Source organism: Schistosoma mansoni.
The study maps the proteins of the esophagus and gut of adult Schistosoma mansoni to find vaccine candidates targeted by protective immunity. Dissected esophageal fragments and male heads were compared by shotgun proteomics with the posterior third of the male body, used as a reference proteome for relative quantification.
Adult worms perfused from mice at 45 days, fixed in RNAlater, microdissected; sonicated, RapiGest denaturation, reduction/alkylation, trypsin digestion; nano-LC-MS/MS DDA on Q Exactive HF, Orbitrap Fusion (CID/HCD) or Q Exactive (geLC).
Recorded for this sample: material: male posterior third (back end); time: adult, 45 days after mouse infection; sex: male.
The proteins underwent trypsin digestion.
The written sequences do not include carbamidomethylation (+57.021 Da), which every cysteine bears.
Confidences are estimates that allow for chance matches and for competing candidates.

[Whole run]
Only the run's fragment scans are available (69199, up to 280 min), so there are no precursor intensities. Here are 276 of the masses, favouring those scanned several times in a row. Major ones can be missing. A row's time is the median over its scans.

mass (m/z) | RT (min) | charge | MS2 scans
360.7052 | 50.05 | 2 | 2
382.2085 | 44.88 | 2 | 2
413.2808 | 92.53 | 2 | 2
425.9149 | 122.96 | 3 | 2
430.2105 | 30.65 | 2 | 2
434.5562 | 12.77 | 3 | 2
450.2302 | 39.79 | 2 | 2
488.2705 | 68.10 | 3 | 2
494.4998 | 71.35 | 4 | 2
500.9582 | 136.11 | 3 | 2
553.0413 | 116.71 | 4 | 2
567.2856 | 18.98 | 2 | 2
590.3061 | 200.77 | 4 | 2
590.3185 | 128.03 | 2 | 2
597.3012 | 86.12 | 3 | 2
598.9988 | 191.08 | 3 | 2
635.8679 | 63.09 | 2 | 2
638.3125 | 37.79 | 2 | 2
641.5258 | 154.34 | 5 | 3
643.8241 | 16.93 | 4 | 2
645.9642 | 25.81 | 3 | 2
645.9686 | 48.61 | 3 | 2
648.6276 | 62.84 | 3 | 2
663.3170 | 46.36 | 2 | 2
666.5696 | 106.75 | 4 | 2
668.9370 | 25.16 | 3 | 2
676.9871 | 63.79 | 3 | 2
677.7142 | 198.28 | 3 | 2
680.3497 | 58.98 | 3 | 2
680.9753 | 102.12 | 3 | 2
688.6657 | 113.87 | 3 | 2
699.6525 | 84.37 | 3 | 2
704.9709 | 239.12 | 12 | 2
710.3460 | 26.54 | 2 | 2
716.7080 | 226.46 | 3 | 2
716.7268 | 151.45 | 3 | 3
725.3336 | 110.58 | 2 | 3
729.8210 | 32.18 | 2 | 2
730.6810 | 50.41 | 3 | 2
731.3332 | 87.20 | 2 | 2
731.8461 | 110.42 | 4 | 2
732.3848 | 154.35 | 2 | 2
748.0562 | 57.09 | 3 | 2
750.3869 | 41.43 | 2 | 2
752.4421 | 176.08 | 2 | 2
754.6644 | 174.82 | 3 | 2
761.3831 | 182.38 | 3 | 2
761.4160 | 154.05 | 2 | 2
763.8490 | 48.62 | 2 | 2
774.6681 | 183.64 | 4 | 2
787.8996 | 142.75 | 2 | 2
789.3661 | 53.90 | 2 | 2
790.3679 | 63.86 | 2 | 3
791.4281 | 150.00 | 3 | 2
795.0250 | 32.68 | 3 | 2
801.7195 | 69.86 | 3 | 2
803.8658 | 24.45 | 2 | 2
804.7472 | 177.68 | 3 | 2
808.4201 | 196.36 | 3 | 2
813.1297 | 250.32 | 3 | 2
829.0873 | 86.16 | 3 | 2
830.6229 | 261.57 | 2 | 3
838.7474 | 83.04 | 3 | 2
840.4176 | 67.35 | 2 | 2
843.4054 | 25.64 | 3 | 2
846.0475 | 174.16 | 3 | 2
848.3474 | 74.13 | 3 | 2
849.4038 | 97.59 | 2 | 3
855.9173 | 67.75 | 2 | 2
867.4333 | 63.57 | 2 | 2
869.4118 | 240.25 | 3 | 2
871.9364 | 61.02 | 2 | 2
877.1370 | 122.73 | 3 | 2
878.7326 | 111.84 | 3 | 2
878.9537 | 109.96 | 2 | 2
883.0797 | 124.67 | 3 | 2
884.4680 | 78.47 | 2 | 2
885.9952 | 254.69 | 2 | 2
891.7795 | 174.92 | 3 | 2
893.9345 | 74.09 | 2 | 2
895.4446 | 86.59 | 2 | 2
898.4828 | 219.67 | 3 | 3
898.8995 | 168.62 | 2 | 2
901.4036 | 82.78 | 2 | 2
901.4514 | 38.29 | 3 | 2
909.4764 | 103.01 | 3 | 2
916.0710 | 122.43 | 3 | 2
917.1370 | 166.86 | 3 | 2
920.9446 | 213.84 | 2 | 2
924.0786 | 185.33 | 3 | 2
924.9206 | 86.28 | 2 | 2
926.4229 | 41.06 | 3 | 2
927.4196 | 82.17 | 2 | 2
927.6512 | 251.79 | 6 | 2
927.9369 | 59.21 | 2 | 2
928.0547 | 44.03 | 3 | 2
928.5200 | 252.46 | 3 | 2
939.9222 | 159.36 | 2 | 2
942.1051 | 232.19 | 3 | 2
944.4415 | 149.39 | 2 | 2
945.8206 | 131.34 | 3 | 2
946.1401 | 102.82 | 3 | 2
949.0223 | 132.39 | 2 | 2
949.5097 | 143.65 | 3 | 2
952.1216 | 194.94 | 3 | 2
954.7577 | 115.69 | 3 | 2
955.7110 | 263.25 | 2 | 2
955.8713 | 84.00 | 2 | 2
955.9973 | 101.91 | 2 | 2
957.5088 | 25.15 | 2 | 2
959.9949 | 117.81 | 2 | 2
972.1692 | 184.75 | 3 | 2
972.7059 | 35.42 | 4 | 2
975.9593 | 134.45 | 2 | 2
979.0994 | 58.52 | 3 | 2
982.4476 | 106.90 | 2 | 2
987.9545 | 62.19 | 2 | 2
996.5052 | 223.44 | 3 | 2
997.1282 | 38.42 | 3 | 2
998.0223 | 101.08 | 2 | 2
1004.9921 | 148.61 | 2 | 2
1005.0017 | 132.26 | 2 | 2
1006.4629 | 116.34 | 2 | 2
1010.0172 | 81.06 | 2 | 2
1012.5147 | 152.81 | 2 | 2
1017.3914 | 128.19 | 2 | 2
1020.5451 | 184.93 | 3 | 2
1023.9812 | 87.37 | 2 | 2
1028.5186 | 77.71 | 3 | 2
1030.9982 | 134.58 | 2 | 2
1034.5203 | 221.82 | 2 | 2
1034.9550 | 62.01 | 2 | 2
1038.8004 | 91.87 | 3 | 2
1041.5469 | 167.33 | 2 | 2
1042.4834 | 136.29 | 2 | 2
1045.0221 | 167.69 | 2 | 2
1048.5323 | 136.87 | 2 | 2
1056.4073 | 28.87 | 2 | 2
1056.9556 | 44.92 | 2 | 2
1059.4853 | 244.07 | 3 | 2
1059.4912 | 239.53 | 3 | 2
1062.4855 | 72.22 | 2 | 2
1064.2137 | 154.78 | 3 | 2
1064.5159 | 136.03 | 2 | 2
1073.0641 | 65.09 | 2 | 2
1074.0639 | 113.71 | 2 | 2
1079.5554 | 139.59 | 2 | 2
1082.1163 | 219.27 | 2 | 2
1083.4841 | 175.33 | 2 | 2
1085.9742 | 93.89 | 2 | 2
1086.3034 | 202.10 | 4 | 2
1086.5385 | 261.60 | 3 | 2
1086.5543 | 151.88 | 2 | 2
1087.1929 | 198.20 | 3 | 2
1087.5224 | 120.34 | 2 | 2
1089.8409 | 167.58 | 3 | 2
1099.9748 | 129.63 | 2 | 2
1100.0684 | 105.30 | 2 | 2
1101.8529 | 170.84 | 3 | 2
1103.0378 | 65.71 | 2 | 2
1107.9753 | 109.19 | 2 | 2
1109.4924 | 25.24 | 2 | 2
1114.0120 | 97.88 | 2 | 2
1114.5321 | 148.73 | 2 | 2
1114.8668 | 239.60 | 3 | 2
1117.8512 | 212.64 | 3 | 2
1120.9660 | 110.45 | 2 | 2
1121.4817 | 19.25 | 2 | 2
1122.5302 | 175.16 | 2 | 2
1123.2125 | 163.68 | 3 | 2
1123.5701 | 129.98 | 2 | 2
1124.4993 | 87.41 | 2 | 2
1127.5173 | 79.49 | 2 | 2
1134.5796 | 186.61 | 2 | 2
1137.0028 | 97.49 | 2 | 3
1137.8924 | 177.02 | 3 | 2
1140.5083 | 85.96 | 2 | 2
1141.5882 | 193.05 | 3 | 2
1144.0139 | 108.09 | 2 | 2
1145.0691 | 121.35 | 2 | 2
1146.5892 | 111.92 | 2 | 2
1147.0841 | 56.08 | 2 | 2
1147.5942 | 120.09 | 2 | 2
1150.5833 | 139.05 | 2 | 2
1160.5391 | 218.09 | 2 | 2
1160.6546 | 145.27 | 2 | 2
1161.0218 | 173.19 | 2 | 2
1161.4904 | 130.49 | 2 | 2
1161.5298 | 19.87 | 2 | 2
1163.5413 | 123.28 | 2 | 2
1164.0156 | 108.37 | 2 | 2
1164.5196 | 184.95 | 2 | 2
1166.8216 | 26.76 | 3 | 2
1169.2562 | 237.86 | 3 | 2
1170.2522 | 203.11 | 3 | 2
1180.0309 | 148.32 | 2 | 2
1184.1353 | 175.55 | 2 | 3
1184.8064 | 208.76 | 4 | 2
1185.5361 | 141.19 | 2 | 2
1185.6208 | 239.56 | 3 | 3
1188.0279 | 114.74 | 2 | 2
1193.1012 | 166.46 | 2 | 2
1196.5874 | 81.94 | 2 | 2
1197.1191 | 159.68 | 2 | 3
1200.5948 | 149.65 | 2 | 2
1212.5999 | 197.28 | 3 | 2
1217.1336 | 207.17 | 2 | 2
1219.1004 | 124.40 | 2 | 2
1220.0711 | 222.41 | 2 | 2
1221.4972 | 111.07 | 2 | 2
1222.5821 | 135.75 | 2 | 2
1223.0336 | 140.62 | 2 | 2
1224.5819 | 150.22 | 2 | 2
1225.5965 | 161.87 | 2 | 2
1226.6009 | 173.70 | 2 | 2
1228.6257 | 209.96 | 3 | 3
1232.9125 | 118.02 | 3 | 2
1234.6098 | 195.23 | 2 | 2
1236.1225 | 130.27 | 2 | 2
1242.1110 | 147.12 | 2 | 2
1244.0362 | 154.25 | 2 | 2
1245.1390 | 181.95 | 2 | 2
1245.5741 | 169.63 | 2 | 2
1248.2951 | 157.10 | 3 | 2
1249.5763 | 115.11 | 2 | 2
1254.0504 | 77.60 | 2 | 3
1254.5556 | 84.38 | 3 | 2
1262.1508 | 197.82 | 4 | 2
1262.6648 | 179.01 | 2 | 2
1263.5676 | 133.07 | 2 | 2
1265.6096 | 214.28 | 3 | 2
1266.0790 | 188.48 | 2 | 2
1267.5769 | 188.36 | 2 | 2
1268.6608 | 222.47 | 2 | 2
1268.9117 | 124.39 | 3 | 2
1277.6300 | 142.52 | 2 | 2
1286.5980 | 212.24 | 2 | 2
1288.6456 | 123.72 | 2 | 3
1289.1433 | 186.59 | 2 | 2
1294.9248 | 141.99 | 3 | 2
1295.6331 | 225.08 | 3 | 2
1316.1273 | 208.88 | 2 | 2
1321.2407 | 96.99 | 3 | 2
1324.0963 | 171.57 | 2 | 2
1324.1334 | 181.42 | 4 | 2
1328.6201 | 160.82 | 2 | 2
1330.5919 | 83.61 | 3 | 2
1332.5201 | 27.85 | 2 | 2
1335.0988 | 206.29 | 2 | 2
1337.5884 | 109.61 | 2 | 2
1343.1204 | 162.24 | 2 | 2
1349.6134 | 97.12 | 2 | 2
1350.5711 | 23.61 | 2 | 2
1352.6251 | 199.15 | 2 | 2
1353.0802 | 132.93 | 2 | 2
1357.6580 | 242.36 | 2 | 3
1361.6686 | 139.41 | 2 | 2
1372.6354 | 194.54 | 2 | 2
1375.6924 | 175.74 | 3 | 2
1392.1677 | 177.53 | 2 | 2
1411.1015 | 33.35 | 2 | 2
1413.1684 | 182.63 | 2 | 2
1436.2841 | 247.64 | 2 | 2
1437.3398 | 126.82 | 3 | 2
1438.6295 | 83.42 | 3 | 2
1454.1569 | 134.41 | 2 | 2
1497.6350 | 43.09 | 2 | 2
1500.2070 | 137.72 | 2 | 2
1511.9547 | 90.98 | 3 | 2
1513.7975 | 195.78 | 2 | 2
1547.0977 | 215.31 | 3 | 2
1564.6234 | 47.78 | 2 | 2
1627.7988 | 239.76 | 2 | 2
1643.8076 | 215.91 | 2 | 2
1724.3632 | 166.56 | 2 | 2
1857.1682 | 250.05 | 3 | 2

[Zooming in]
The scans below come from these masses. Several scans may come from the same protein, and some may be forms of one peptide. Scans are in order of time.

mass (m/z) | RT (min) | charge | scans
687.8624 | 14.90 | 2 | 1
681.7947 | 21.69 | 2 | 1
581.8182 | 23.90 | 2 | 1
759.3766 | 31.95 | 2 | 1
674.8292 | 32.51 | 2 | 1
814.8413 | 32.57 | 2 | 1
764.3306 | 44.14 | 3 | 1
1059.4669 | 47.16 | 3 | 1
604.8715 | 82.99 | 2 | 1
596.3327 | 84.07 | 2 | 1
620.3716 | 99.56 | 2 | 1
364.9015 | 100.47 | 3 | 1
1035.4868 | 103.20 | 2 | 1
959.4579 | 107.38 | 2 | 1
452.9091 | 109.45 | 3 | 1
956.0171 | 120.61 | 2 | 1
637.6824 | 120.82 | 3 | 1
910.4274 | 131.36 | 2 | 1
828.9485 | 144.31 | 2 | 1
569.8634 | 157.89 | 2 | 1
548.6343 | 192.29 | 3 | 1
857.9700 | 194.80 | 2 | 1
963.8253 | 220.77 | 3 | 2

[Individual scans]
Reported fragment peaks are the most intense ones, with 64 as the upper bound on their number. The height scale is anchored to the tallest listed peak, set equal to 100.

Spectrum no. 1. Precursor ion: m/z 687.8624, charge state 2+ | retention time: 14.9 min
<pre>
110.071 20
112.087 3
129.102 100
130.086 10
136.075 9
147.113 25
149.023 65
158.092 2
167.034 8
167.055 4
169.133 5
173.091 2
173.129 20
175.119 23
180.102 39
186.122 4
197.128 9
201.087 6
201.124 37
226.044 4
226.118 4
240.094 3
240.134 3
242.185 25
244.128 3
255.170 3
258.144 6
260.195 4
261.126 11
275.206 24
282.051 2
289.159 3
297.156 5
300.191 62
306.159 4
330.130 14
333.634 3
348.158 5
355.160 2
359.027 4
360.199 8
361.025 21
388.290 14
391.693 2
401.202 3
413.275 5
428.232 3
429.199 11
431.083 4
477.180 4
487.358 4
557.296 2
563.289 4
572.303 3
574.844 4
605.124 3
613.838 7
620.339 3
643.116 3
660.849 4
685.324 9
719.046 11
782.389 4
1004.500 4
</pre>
Top candidate: no confident match

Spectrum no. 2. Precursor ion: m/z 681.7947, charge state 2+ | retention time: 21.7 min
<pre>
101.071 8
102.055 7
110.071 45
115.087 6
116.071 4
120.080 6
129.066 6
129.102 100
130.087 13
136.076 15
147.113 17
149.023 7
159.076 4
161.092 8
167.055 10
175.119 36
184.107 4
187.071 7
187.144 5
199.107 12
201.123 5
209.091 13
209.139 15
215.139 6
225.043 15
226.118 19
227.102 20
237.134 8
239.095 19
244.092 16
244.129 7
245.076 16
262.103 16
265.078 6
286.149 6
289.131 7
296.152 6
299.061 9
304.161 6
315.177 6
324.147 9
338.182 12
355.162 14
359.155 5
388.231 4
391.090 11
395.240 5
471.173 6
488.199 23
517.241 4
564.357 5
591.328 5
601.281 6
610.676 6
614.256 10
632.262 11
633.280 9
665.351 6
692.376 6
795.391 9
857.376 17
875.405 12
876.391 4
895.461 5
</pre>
Top candidate: DKDDCKLPEQD, probability 98%
Peak annotations:
488.199 y4
227.102 b2-NH3
226.118 b2-H2O
857.376 b7-H2O
262.103 y2
245.076 y2-NH3
244.092 y2-H2O
355.162 internal PEQ
391.090 internal DDC
101.071 imm. Q
102.055 imm. E
244.129 b2
471.173 y4-NH3
601.281 y5
359.155 b3
517.241 internal DCKL

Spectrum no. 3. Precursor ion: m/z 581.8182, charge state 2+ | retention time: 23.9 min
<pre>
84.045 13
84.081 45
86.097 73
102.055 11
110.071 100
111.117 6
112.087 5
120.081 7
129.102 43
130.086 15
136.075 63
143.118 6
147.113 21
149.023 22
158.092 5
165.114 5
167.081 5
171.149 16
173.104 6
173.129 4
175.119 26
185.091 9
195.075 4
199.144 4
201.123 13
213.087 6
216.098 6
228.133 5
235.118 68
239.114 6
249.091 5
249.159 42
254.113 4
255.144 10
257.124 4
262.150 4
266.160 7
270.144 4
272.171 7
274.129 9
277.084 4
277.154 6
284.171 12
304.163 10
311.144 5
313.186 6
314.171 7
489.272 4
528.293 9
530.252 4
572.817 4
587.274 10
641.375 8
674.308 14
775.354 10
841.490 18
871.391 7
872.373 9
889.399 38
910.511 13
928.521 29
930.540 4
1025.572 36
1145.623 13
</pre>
Top candidate: HPSSLIQQPR, probability 99%
Peak annotations:
110.071 imm. H
86.097 imm. L/I
235.118 b2
1025.572 y9
928.521 y8
175.119 y1
841.490 y7
910.511 y8-H2O
84.045 imm. Q-NH3
201.123 internal SL
255.144 y2-NH3
528.293 y4
185.091 internal PS
641.375 y5
272.171 y2
158.092 y1-NH3
167.081 internal PS-H2O
112.087 imm. R-NH3
257.124 internal QQ
572.817 precursor-H2O^2
173.129 internal SL-CO

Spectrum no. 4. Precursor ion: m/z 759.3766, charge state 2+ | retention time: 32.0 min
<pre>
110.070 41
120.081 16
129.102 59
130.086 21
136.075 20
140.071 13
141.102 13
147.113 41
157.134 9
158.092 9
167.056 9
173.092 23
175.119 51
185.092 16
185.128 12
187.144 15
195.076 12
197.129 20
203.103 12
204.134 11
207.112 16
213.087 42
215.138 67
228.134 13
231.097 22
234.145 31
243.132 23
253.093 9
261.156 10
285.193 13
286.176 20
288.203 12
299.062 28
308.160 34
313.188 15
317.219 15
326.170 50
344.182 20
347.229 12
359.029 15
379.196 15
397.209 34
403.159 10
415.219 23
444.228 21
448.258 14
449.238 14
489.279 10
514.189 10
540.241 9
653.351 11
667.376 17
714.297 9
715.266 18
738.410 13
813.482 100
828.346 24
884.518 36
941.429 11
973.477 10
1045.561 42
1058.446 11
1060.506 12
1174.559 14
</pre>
Top candidate: ETINSSSSHDIISK, probability 99%
Peak annotations:
129.102 y1-H2O
326.170 b3-H2O
213.087 b2-H2O
110.070 imm. H
147.113 y1
234.145 y2
231.097 b2
130.086 y1-NH3
344.182 b3
1174.559 y11
347.229 y3
203.103 a2
1058.446 b10

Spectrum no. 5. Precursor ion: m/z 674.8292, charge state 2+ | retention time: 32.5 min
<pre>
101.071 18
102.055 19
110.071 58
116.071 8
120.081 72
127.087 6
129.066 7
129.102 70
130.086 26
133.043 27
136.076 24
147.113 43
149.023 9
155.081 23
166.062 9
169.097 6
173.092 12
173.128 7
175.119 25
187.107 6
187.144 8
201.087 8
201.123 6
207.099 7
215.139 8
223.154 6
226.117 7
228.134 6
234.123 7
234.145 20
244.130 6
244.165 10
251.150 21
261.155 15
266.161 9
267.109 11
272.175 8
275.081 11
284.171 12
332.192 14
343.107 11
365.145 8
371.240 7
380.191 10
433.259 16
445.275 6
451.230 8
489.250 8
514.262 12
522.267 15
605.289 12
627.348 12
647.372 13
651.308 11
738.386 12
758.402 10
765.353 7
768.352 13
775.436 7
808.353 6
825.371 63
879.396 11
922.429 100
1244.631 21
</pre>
Top candidate: EACNVQTTLANK, probability 99%
Peak annotations:
129.102 y1-H2O
147.113 y1
133.043 imm. C(cam)
130.086 y1-NH3
102.055 a1
101.071 imm. Q
261.155 y2
332.192 y3
647.372 y6
173.092 a2
343.107 b3-H2O
758.402 y7-NH3
201.087 b2
775.436 y7
244.130 y2-NH3
445.275 y4

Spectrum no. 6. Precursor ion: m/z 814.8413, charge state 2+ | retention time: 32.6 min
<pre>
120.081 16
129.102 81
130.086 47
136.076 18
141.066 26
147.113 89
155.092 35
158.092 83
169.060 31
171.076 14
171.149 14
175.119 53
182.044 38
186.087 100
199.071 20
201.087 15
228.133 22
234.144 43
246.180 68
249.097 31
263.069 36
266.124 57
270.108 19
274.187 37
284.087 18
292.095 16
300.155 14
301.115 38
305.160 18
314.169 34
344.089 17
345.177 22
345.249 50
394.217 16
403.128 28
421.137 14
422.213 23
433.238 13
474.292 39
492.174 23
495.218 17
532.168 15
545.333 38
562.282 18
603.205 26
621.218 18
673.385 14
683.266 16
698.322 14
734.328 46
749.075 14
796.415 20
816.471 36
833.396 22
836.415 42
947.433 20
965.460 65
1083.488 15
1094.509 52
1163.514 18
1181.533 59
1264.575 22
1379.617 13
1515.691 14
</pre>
Top candidate: NADM(ox)SEEM(diox)QAEVVK, probability 90%
Peak annotations:
186.087 b2
147.113 y1
158.092 a2
129.102 y1-H2O
246.180 y2
965.460 y8
1181.533 y10
1094.509 y9
345.249 y3
130.086 y1-NH3
836.415 y7
474.292 y4
545.333 y5
301.115 b3
263.069 internal DM(ox)
169.060 b2-NH3
403.128 internal EM(diox)Q-H2O
492.174 internal EM(diox)QA
1264.575 y11-CH4SO
1163.514 y10-H2O
284.087 b3-NH3
292.095 internal M(diox)Q
201.087 internal AE
421.137 internal EM(diox)Q
673.385 y6
300.155 internal AEV

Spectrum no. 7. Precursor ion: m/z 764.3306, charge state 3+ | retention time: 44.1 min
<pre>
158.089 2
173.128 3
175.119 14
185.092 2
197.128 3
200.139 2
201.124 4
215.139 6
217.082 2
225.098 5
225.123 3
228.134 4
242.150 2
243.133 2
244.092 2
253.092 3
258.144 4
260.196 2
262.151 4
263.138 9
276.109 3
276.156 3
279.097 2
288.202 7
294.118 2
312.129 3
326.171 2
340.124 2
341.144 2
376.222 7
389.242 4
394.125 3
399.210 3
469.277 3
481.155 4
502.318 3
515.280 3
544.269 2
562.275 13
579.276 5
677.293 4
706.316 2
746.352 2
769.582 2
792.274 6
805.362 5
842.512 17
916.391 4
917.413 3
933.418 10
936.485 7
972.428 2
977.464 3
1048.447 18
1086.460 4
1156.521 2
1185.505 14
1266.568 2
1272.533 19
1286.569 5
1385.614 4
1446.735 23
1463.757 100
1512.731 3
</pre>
Top candidate: SSHSDYDIISHDQQDYHSR picked at isotope +1, probability 99%
Peak annotations:
1272.533 y10
1048.447 y8
1185.505 y9
175.119 y1
562.275 y4
933.418 y7
792.274 b7
805.362 y6
916.391 y7-NH3
1385.614 y11
262.151 y2
677.293 y5
481.155 internal SDYD
312.129 b3
394.125 internal DYD
399.210 y3
340.124 internal HSD
544.269 y4-H2O
294.118 b3-H2O

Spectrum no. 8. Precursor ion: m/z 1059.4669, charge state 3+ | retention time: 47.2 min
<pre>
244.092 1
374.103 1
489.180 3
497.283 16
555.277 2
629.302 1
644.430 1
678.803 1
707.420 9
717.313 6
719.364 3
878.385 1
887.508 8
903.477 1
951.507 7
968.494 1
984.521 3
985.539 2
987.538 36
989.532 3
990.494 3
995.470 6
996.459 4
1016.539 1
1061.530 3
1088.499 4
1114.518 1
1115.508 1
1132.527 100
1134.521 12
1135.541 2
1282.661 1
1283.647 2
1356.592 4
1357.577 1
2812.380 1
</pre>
Top candidate: not identified

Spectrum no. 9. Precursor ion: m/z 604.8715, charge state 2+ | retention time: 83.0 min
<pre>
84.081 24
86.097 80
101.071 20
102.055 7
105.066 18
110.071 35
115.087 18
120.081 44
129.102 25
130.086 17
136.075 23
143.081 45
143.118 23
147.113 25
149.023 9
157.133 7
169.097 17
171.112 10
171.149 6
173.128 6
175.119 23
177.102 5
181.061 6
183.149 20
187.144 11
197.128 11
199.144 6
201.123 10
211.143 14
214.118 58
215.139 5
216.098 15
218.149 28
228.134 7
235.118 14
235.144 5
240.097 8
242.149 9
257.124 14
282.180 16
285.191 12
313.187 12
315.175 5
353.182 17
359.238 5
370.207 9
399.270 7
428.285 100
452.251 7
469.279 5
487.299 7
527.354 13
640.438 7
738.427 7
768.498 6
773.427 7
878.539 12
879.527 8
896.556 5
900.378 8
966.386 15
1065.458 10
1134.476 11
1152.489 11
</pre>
Top candidate: AAAVQQLVPLAK, probability 99%
Peak annotations:
428.285 y4
86.097 imm. L/I
214.118 b3
143.081 b2
218.149 y2
129.102 y1-H2O
147.113 y1
84.081 imm. K-NH3
143.118 internal AV-CO
101.071 imm. Q
183.149 internal PL-CO
115.087 a2
130.086 y1-NH3
282.180 internal PLA
257.124 internal QQ
211.143 internal PL
527.354 y5
313.187 b4
285.191 a4
197.128 internal VP
171.112 internal AV
201.123 y2-NH3
370.207 internal QQL
242.149 internal QL
879.527 y8-NH3
640.438 y6
228.134 internal VQ
768.498 y7
896.556 y8
469.279 internal VQQL

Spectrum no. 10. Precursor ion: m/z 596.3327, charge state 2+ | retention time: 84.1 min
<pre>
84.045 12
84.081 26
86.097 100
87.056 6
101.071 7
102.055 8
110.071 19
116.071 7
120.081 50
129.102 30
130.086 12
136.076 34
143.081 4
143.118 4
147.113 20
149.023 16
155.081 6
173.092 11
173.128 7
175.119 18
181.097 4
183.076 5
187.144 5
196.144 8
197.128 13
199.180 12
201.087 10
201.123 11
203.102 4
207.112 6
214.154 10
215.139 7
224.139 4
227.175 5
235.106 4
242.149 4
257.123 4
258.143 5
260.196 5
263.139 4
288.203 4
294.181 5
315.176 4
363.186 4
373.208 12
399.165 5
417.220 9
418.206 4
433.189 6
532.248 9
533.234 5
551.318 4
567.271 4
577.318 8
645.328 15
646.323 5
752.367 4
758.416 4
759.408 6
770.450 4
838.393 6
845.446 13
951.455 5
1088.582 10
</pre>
Top candidate: TGITLVYAPEK, probability 60%; alternatively something unlisted, probability 40%
Peak annotations:
86.097 imm. L/I
136.076 imm. Y
129.102 y1-H2O
84.081 imm. K-NH3
147.113 y1
130.086 y1-NH3
373.208 b4
84.045 imm. E-H2O
102.055 imm. E
258.143 y2-H2O

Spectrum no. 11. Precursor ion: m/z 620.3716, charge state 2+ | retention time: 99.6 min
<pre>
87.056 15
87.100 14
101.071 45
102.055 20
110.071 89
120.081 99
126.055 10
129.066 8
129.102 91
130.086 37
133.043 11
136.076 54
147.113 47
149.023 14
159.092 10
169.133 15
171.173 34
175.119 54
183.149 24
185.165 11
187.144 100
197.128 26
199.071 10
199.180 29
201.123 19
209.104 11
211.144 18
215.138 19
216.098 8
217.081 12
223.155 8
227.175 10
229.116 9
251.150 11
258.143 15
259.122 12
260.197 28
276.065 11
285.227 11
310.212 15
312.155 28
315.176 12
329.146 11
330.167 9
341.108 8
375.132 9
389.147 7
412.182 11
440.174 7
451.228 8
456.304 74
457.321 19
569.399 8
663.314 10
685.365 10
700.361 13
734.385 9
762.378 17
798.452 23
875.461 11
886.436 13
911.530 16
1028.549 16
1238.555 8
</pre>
Top candidate: TIQNDVIPVLK, probability 90%
Peak annotations:
187.144 a2
129.102 y1-H2O
147.113 y1
101.071 imm. Q
130.086 y1-NH3
260.197 y2
197.128 b2-H2O
215.138 b2
87.056 imm. N
569.399 y5

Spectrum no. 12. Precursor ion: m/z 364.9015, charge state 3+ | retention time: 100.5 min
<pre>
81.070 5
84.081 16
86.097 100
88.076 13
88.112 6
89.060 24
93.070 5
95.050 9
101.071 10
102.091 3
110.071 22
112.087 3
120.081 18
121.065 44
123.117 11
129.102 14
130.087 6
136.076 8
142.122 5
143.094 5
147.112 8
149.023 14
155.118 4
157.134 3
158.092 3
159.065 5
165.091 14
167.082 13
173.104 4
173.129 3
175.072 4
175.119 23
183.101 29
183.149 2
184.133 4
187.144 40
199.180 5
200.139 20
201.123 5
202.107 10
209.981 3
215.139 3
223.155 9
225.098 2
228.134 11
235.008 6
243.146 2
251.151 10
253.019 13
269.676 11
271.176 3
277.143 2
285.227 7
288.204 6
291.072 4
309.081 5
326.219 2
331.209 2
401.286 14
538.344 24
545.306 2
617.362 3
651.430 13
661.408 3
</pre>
Top candidate: TINLIHILR, probability 99%
Peak annotations:
86.097 imm. L/I
187.144 a2
538.344 y4
175.119 y1
110.071 imm. H
401.286 y3
651.430 y5
269.676 y4^2
288.204 y2
158.092 y1-NH3
215.139 b2
112.087 imm. R-NH3
271.176 y2-NH3
326.219 y5^2

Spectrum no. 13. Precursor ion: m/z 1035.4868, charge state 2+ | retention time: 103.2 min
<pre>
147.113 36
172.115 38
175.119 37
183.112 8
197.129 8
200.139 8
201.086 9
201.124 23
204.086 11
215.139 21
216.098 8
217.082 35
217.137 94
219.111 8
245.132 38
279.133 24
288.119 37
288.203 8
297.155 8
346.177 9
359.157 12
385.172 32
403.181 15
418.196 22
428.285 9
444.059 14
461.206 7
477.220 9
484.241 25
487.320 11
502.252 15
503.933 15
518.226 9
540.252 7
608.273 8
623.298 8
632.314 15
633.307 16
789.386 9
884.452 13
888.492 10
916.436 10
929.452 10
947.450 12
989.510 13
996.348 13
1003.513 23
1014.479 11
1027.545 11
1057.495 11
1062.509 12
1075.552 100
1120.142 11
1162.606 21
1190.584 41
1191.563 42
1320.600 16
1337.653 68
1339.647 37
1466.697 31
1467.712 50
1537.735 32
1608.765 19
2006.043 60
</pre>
Top candidate: MITDAAEFDSTVRPCIDK picked at isotope +1, probability 99%
Peak annotations:
1075.552 y9
217.137 a2
1337.653 y11
1467.712 y12 iso1
1190.584 y10
245.132 b2
288.119 internal TDA
147.113 y1
1537.735 y13
1466.697 y12
1608.765 y14
632.314 y5
403.181 internal DSTV
359.157 internal TDAA
346.177 b3
518.226 y4-NH3
461.206 b4

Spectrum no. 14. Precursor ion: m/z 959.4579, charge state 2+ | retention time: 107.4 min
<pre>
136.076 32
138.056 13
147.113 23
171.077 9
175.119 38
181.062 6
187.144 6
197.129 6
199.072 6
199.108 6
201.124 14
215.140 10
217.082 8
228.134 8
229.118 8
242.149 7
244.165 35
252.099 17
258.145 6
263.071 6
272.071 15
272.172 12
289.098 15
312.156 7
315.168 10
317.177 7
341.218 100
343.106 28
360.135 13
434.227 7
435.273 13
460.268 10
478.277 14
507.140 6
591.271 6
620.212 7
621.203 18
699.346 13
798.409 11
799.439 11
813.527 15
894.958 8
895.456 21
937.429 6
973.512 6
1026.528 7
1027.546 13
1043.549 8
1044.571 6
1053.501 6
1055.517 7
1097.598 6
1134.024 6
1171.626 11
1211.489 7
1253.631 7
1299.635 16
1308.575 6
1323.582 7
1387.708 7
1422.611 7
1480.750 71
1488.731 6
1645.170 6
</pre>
Top candidate: QCAYDFESNIIVHPPK, probability 90%
Peak annotations:
341.218 y3
244.165 y2
136.076 imm. Y
343.106 b3-NH3
147.113 y1
621.203 b5-NH3
272.071 b2-NH3
289.098 b2
478.277 y4
360.135 b3
460.268 y4-H2O
315.168 internal SNI
620.212 b5-H2O
1323.582 b11-H2O

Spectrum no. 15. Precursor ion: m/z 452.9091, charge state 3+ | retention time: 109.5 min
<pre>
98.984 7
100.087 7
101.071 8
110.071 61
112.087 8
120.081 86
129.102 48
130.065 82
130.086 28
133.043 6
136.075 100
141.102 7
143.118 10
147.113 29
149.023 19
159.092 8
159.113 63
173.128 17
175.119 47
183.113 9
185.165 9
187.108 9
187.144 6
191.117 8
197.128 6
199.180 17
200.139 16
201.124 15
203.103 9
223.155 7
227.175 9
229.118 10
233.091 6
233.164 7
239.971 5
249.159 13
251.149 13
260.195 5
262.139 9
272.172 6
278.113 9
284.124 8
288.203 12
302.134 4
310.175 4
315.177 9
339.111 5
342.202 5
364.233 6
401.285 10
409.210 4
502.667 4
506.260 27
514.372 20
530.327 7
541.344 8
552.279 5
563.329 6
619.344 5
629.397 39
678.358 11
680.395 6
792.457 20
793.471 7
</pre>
Top candidate: SVDSVLHIPFDK, probability 99%
Peak annotations:
120.081 imm. F
159.113 a2
110.071 imm. H
129.102 y1-H2O
147.113 y1
130.086 y1-NH3
506.260 y4
187.108 b2
262.139 y2
284.124 b3-H2O
364.233 internal LHI
619.344 y5
310.175 y5^2
302.134 b3
409.210 y3

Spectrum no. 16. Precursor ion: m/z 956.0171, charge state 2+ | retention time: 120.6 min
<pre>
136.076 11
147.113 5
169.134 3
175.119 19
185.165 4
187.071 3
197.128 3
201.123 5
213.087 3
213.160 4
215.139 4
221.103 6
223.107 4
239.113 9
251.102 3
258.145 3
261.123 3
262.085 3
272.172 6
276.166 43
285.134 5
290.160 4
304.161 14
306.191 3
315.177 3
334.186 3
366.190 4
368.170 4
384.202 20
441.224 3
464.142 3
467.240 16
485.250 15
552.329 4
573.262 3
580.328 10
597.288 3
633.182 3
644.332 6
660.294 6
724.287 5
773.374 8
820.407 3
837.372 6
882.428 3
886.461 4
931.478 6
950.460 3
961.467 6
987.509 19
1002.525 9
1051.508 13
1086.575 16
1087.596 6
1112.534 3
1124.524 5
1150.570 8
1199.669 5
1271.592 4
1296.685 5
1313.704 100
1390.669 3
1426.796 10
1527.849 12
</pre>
Top candidate: VFHTLPTLASSLGPVDTR, probability 90%
Peak annotations:
1313.704 y13
276.166 y2
384.202 b3
175.119 y1
467.240 b4-H2O
485.250 b4
1527.849 y15
1426.796 y14
580.328 b5-H2O
1002.525 y10
239.113 internal HT
931.478 y9
221.103 internal HT-H2O
644.332 y6
1296.685 y13-NH3
285.134 internal FH
201.123 internal SL
215.139 internal TL
366.190 b3-H2O
258.145 internal SLG
197.128 internal PV
169.134 internal PV-CO

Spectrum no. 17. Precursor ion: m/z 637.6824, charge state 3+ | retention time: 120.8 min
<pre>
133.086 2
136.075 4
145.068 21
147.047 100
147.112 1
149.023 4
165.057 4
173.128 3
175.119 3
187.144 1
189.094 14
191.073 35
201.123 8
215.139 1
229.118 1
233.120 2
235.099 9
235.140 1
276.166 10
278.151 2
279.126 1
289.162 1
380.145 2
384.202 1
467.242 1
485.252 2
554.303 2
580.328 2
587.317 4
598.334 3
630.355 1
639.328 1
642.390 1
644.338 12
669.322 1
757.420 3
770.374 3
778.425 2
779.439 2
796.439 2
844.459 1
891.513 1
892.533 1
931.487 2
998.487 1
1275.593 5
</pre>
The same neutral mass as scan 16, at another charge and at about the same time. Shared peaks include scan 16's b3, b4, y1, y2, y6 and y9.
Top candidate: VFHTLPTLASSLGPVDTR, probability 99%
Peak annotations:
644.338 y6
276.166 y2
587.317 y5
598.334 b5
175.119 y1
757.420 y7
580.328 b5-H2O
931.487 y9
485.252 b4
796.439 b7
778.425 b7-H2O
384.202 b3
467.242 b4-H2O
844.459 y8
891.513 b8-H2O

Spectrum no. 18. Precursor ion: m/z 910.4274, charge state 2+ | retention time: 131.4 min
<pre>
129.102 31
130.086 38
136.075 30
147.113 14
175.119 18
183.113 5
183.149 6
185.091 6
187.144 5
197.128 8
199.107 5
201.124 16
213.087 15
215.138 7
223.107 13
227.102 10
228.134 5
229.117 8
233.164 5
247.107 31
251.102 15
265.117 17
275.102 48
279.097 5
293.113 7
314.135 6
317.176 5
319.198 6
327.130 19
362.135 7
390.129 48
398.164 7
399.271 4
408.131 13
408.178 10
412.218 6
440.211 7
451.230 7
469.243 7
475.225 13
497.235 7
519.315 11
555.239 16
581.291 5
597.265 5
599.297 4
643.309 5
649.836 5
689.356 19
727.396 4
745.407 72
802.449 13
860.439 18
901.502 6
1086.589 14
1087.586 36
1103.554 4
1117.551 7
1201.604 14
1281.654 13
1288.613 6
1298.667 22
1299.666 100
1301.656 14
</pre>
Top candidate: EYDIPDNIDPESLTAK, probability 90%
Peak annotations:
745.407 y7
275.102 b2-H2O
390.129 b3-H2O
130.086 y1-NH3
129.102 y1-H2O
136.075 imm. Y
327.130 internal PDN
860.439 y8
265.117 a2
201.124 y2-NH3
555.239 internal PDNID
213.087 internal PD
251.102 internal YD-CO
147.113 y1
519.315 y5
227.102 internal PE
197.128 internal LT-H2O
229.117 internal DI
215.138 internal LT
440.211 internal IPDN
293.113 b2
185.091 internal PD-CO
314.135 internal PES
319.198 y3
279.097 internal YD
228.134 internal NI
199.107 internal PE-CO
187.144 internal LT-CO
727.396 y7-H2O

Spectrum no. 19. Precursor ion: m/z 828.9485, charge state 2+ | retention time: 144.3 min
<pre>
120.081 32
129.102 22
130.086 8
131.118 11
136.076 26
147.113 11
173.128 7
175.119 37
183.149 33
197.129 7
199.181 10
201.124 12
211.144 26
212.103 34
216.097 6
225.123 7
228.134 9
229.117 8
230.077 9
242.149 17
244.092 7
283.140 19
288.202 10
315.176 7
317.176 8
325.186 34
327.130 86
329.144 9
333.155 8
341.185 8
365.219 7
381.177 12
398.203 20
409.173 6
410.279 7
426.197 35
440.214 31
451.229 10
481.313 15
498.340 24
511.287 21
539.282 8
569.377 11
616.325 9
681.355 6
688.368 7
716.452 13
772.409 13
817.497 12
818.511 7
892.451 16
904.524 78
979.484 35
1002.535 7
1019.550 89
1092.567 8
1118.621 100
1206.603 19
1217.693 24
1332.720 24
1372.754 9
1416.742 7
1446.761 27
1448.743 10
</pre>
Top candidate: LPNDVVDSTFAPIIR, probability 99%
Peak annotations:
1118.621 y10
1019.550 y9
327.130 internal PND
904.524 y8
175.119 y1
426.197 internal PNDV
212.103 internal PN
325.186 b3
183.149 a2
120.081 imm. F
440.214 b4
1446.761 y13
211.144 b2
1332.720 y12
498.340 y4
1217.693 y11
511.287 a5
481.313 y4-NH3
716.452 y6
772.409 y14^2
817.497 y7
569.377 y5
288.202 y2
329.144 internal NDV
230.077 internal ND
539.282 b5
1002.535 y9-NH3

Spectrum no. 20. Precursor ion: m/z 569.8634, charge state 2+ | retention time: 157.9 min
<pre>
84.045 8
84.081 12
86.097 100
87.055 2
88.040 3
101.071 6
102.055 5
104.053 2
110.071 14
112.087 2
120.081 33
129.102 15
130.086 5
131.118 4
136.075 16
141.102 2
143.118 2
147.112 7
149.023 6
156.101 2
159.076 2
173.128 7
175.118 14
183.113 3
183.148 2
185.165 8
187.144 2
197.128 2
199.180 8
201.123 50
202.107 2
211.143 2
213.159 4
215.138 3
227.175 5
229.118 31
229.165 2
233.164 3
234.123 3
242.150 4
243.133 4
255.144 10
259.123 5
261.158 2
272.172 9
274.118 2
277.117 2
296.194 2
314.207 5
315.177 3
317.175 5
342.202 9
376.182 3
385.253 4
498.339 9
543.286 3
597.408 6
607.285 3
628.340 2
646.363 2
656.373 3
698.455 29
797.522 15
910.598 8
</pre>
Top candidate: DILVTVLLPR, probability 99%
Peak annotations:
86.097 imm. L/I
201.123 a2
229.118 b2
698.455 y6
797.522 y7
175.118 y1
255.144 y2-NH3
342.202 b3
498.339 y4
272.172 y2
199.180 internal IL-CO
185.165 internal LV-CO
597.408 y5
314.207 a3
227.175 internal IL
385.253 y3
213.159 internal LV
88.040 a1
112.087 imm. R-NH3
183.148 internal LP-CO
211.143 internal LP

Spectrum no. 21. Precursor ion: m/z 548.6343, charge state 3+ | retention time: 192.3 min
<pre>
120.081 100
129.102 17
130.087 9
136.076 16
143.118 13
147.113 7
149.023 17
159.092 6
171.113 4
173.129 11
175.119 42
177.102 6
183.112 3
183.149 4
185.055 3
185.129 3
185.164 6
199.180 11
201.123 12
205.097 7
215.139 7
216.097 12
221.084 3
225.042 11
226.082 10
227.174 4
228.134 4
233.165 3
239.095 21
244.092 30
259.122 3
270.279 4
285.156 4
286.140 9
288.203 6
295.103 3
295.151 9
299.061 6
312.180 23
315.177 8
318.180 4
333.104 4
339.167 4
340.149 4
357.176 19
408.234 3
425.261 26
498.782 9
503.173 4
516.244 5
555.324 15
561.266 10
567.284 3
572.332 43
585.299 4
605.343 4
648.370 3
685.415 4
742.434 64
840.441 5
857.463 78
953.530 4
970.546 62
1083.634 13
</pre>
Top candidate: FGINEIIDGLFIHR, probability 99%
Peak annotations:
120.081 imm. F
857.463 y7
742.434 y6
970.546 y8
572.332 y4
175.119 y1
244.092 internal NE
425.261 y3
312.180 y2
357.176 internal INE
143.118 internal GI-CO
1083.634 y9
216.097 internal NE-CO
199.180 internal II-CO
561.266 b5
226.082 internal NE-H2O
295.151 y2-NH3
286.140 internal IDG
205.097 b2
177.102 a2
840.441 y7-NH3
285.156 internal GIN
318.180 b3
171.113 internal GI
227.174 internal II
228.134 internal IN
685.415 y5
339.167 internal INE-H2O
408.234 y3-NH3

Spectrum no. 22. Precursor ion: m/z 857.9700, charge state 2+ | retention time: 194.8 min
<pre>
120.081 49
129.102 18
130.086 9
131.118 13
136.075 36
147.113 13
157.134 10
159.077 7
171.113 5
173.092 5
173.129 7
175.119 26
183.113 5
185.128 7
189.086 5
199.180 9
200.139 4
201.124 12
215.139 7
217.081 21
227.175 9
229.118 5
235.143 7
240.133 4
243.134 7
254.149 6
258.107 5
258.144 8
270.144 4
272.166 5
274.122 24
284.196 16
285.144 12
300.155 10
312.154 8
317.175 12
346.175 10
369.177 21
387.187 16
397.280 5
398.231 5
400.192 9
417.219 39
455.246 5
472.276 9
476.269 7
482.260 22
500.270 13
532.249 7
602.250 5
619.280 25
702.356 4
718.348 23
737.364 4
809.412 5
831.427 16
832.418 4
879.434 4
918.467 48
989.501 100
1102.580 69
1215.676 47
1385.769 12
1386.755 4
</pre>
Top candidate: SELGLLLASLVSDNQR, probability 99%
Peak annotations:
989.501 y9
1102.580 y10
918.467 y8
1215.676 y11
417.219 y3
175.119 y1
619.280 y5
718.348 y6
482.260 b5-H2O
217.081 b2
369.177 b4-H2O
284.196 internal LGL
387.187 b4
831.427 y7
500.270 b5
1385.769 y13
201.124 internal SL
157.134 internal LA-CO
300.155 internal ELG
472.276 a5
400.192 y3-NH3
199.180 internal LL-CO
227.175 internal LL
312.154 b3-H2O
532.249 y4
159.077 internal AS
185.128 internal LA
243.134 internal EL
215.139 internal EL-CO
173.129 internal SL-CO
183.113 internal SL-H2O
171.113 internal LG
397.280 internal LGLL
189.086 a2
602.250 y5-NH3

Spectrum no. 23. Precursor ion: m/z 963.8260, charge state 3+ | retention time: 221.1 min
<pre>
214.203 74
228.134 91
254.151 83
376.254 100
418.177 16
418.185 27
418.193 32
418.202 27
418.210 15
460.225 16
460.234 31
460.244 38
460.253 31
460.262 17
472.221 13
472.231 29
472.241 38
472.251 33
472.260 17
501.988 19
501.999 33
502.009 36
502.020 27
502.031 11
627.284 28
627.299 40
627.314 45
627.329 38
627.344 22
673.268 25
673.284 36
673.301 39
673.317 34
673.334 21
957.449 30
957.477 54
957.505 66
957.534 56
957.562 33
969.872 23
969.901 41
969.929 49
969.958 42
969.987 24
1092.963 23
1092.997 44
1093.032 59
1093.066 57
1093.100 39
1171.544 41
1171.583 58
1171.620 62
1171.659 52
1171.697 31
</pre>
Top candidate: not identified

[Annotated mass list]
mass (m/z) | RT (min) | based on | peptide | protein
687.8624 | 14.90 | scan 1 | no label | -
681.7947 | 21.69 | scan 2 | DKDDCKLPEQD | Sulfhydryl oxidase (A0A3Q0KJX9)
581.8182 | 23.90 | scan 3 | HPSSLIQQPR | SHSP domain-containing protein (A0A3Q0KMU8)
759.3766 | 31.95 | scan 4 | ETINSSSSHDIISK | SHSP domain-containing protein (A0A3Q0KMU8)
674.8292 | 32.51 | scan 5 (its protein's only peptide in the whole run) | EACNVQTTLANK | Nebula, putative (G4M1T0) (rests on one peptide)
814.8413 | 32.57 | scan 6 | NADM(ox)SEEM(diox)QAEVVK | Dynein light chain (A0A3Q0KUT1)
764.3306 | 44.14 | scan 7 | SSHSDYDIISHDQQDYHSR picked at isotope +1 | SHSP domain-containing protein (A0A3Q0KMU8)
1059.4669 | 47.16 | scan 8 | no label | -
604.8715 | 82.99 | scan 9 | AAAVQQLVPLAK | Serine/threonine-protein phosphatase 4 regulatory subunit 4-like (A0A5K4F325)
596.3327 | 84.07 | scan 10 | TGITLVYAPEK (uncertain) | BCL domain-containing protein (A0A5K4EZG3), if the peptide is right
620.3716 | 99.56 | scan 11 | TIQNDVIPVLK | Serine/threonine-protein phosphatase 4 regulatory subunit 4-like (A0A5K4F325)
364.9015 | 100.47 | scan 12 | TINLIHILR | Putative arp2/3 (A0A3Q0KL93)
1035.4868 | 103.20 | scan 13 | MITDAAEFDSTVRPCIDK picked at isotope +1 | Serine/threonine-protein phosphatase 4 regulatory subunit 4-like (A0A5K4F325)
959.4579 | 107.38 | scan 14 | QCAYDFESNIIVHPPK | Sulfhydryl oxidase (A0A3Q0KJX9)
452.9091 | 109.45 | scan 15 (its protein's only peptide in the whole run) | SVDSVLHIPFDK | Ubiquitin-like domain-containing protein (A0A3Q0KUH2) (rests on one peptide)
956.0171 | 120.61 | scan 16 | VFHTLPTLASSLGPVDTR | Serine/threonine-protein phosphatase 4 regulatory subunit 4-like (A0A5K4F325)
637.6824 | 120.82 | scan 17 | VFHTLPTLASSLGPVDTR | Serine/threonine-protein phosphatase 4 regulatory subunit 4-like (A0A5K4F325)
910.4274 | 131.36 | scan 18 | EYDIPDNIDPESLTAK | SHSP domain-containing protein (A0A3Q0KMU8)
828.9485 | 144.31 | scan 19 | LPNDVVDSTFAPIIR | Serine/threonine-protein phosphatase 4 regulatory subunit 4-like (A0A5K4F325)
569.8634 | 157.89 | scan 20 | DILVTVLLPR | Serine/threonine-protein phosphatase 4 regulatory subunit 4-like (A0A5K4F325)
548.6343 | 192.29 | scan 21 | FGINEIIDGLFIHR | L-2-hydroxyglutarate dehydrogenase, mitochondrial (G4LWL6)
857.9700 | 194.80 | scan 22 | SELGLLLASLVSDNQR | Serine/threonine-protein phosphatase 4 regulatory subunit 4-like (A0A5K4F325)
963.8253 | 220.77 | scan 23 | no label | -

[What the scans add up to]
- Scans 2 and 14: 2 peptides of Sulfhydryl oxidase (A0A3Q0KJX9). These scans cover residues 101-116 and 158-168 of its 168 residues.
- Scans 3, 4, 7 and 18: 4 peptides of SHSP domain-containing protein (A0A3Q0KMU8). These scans cover residues 131-144, 316-344 and 394-409 of its 422 residues.
- Scans 9, 11, 13, 16, 17, 19, 20 and 22: 7 peptides of Serine/threonine-protein phosphatase 4 regulatory subunit 4-like (A0A5K4F325). These scans cover residues 41-58, 135-149, 202-213, 221-236, 252-269, 336-345 and 714-724 of its 749 residues.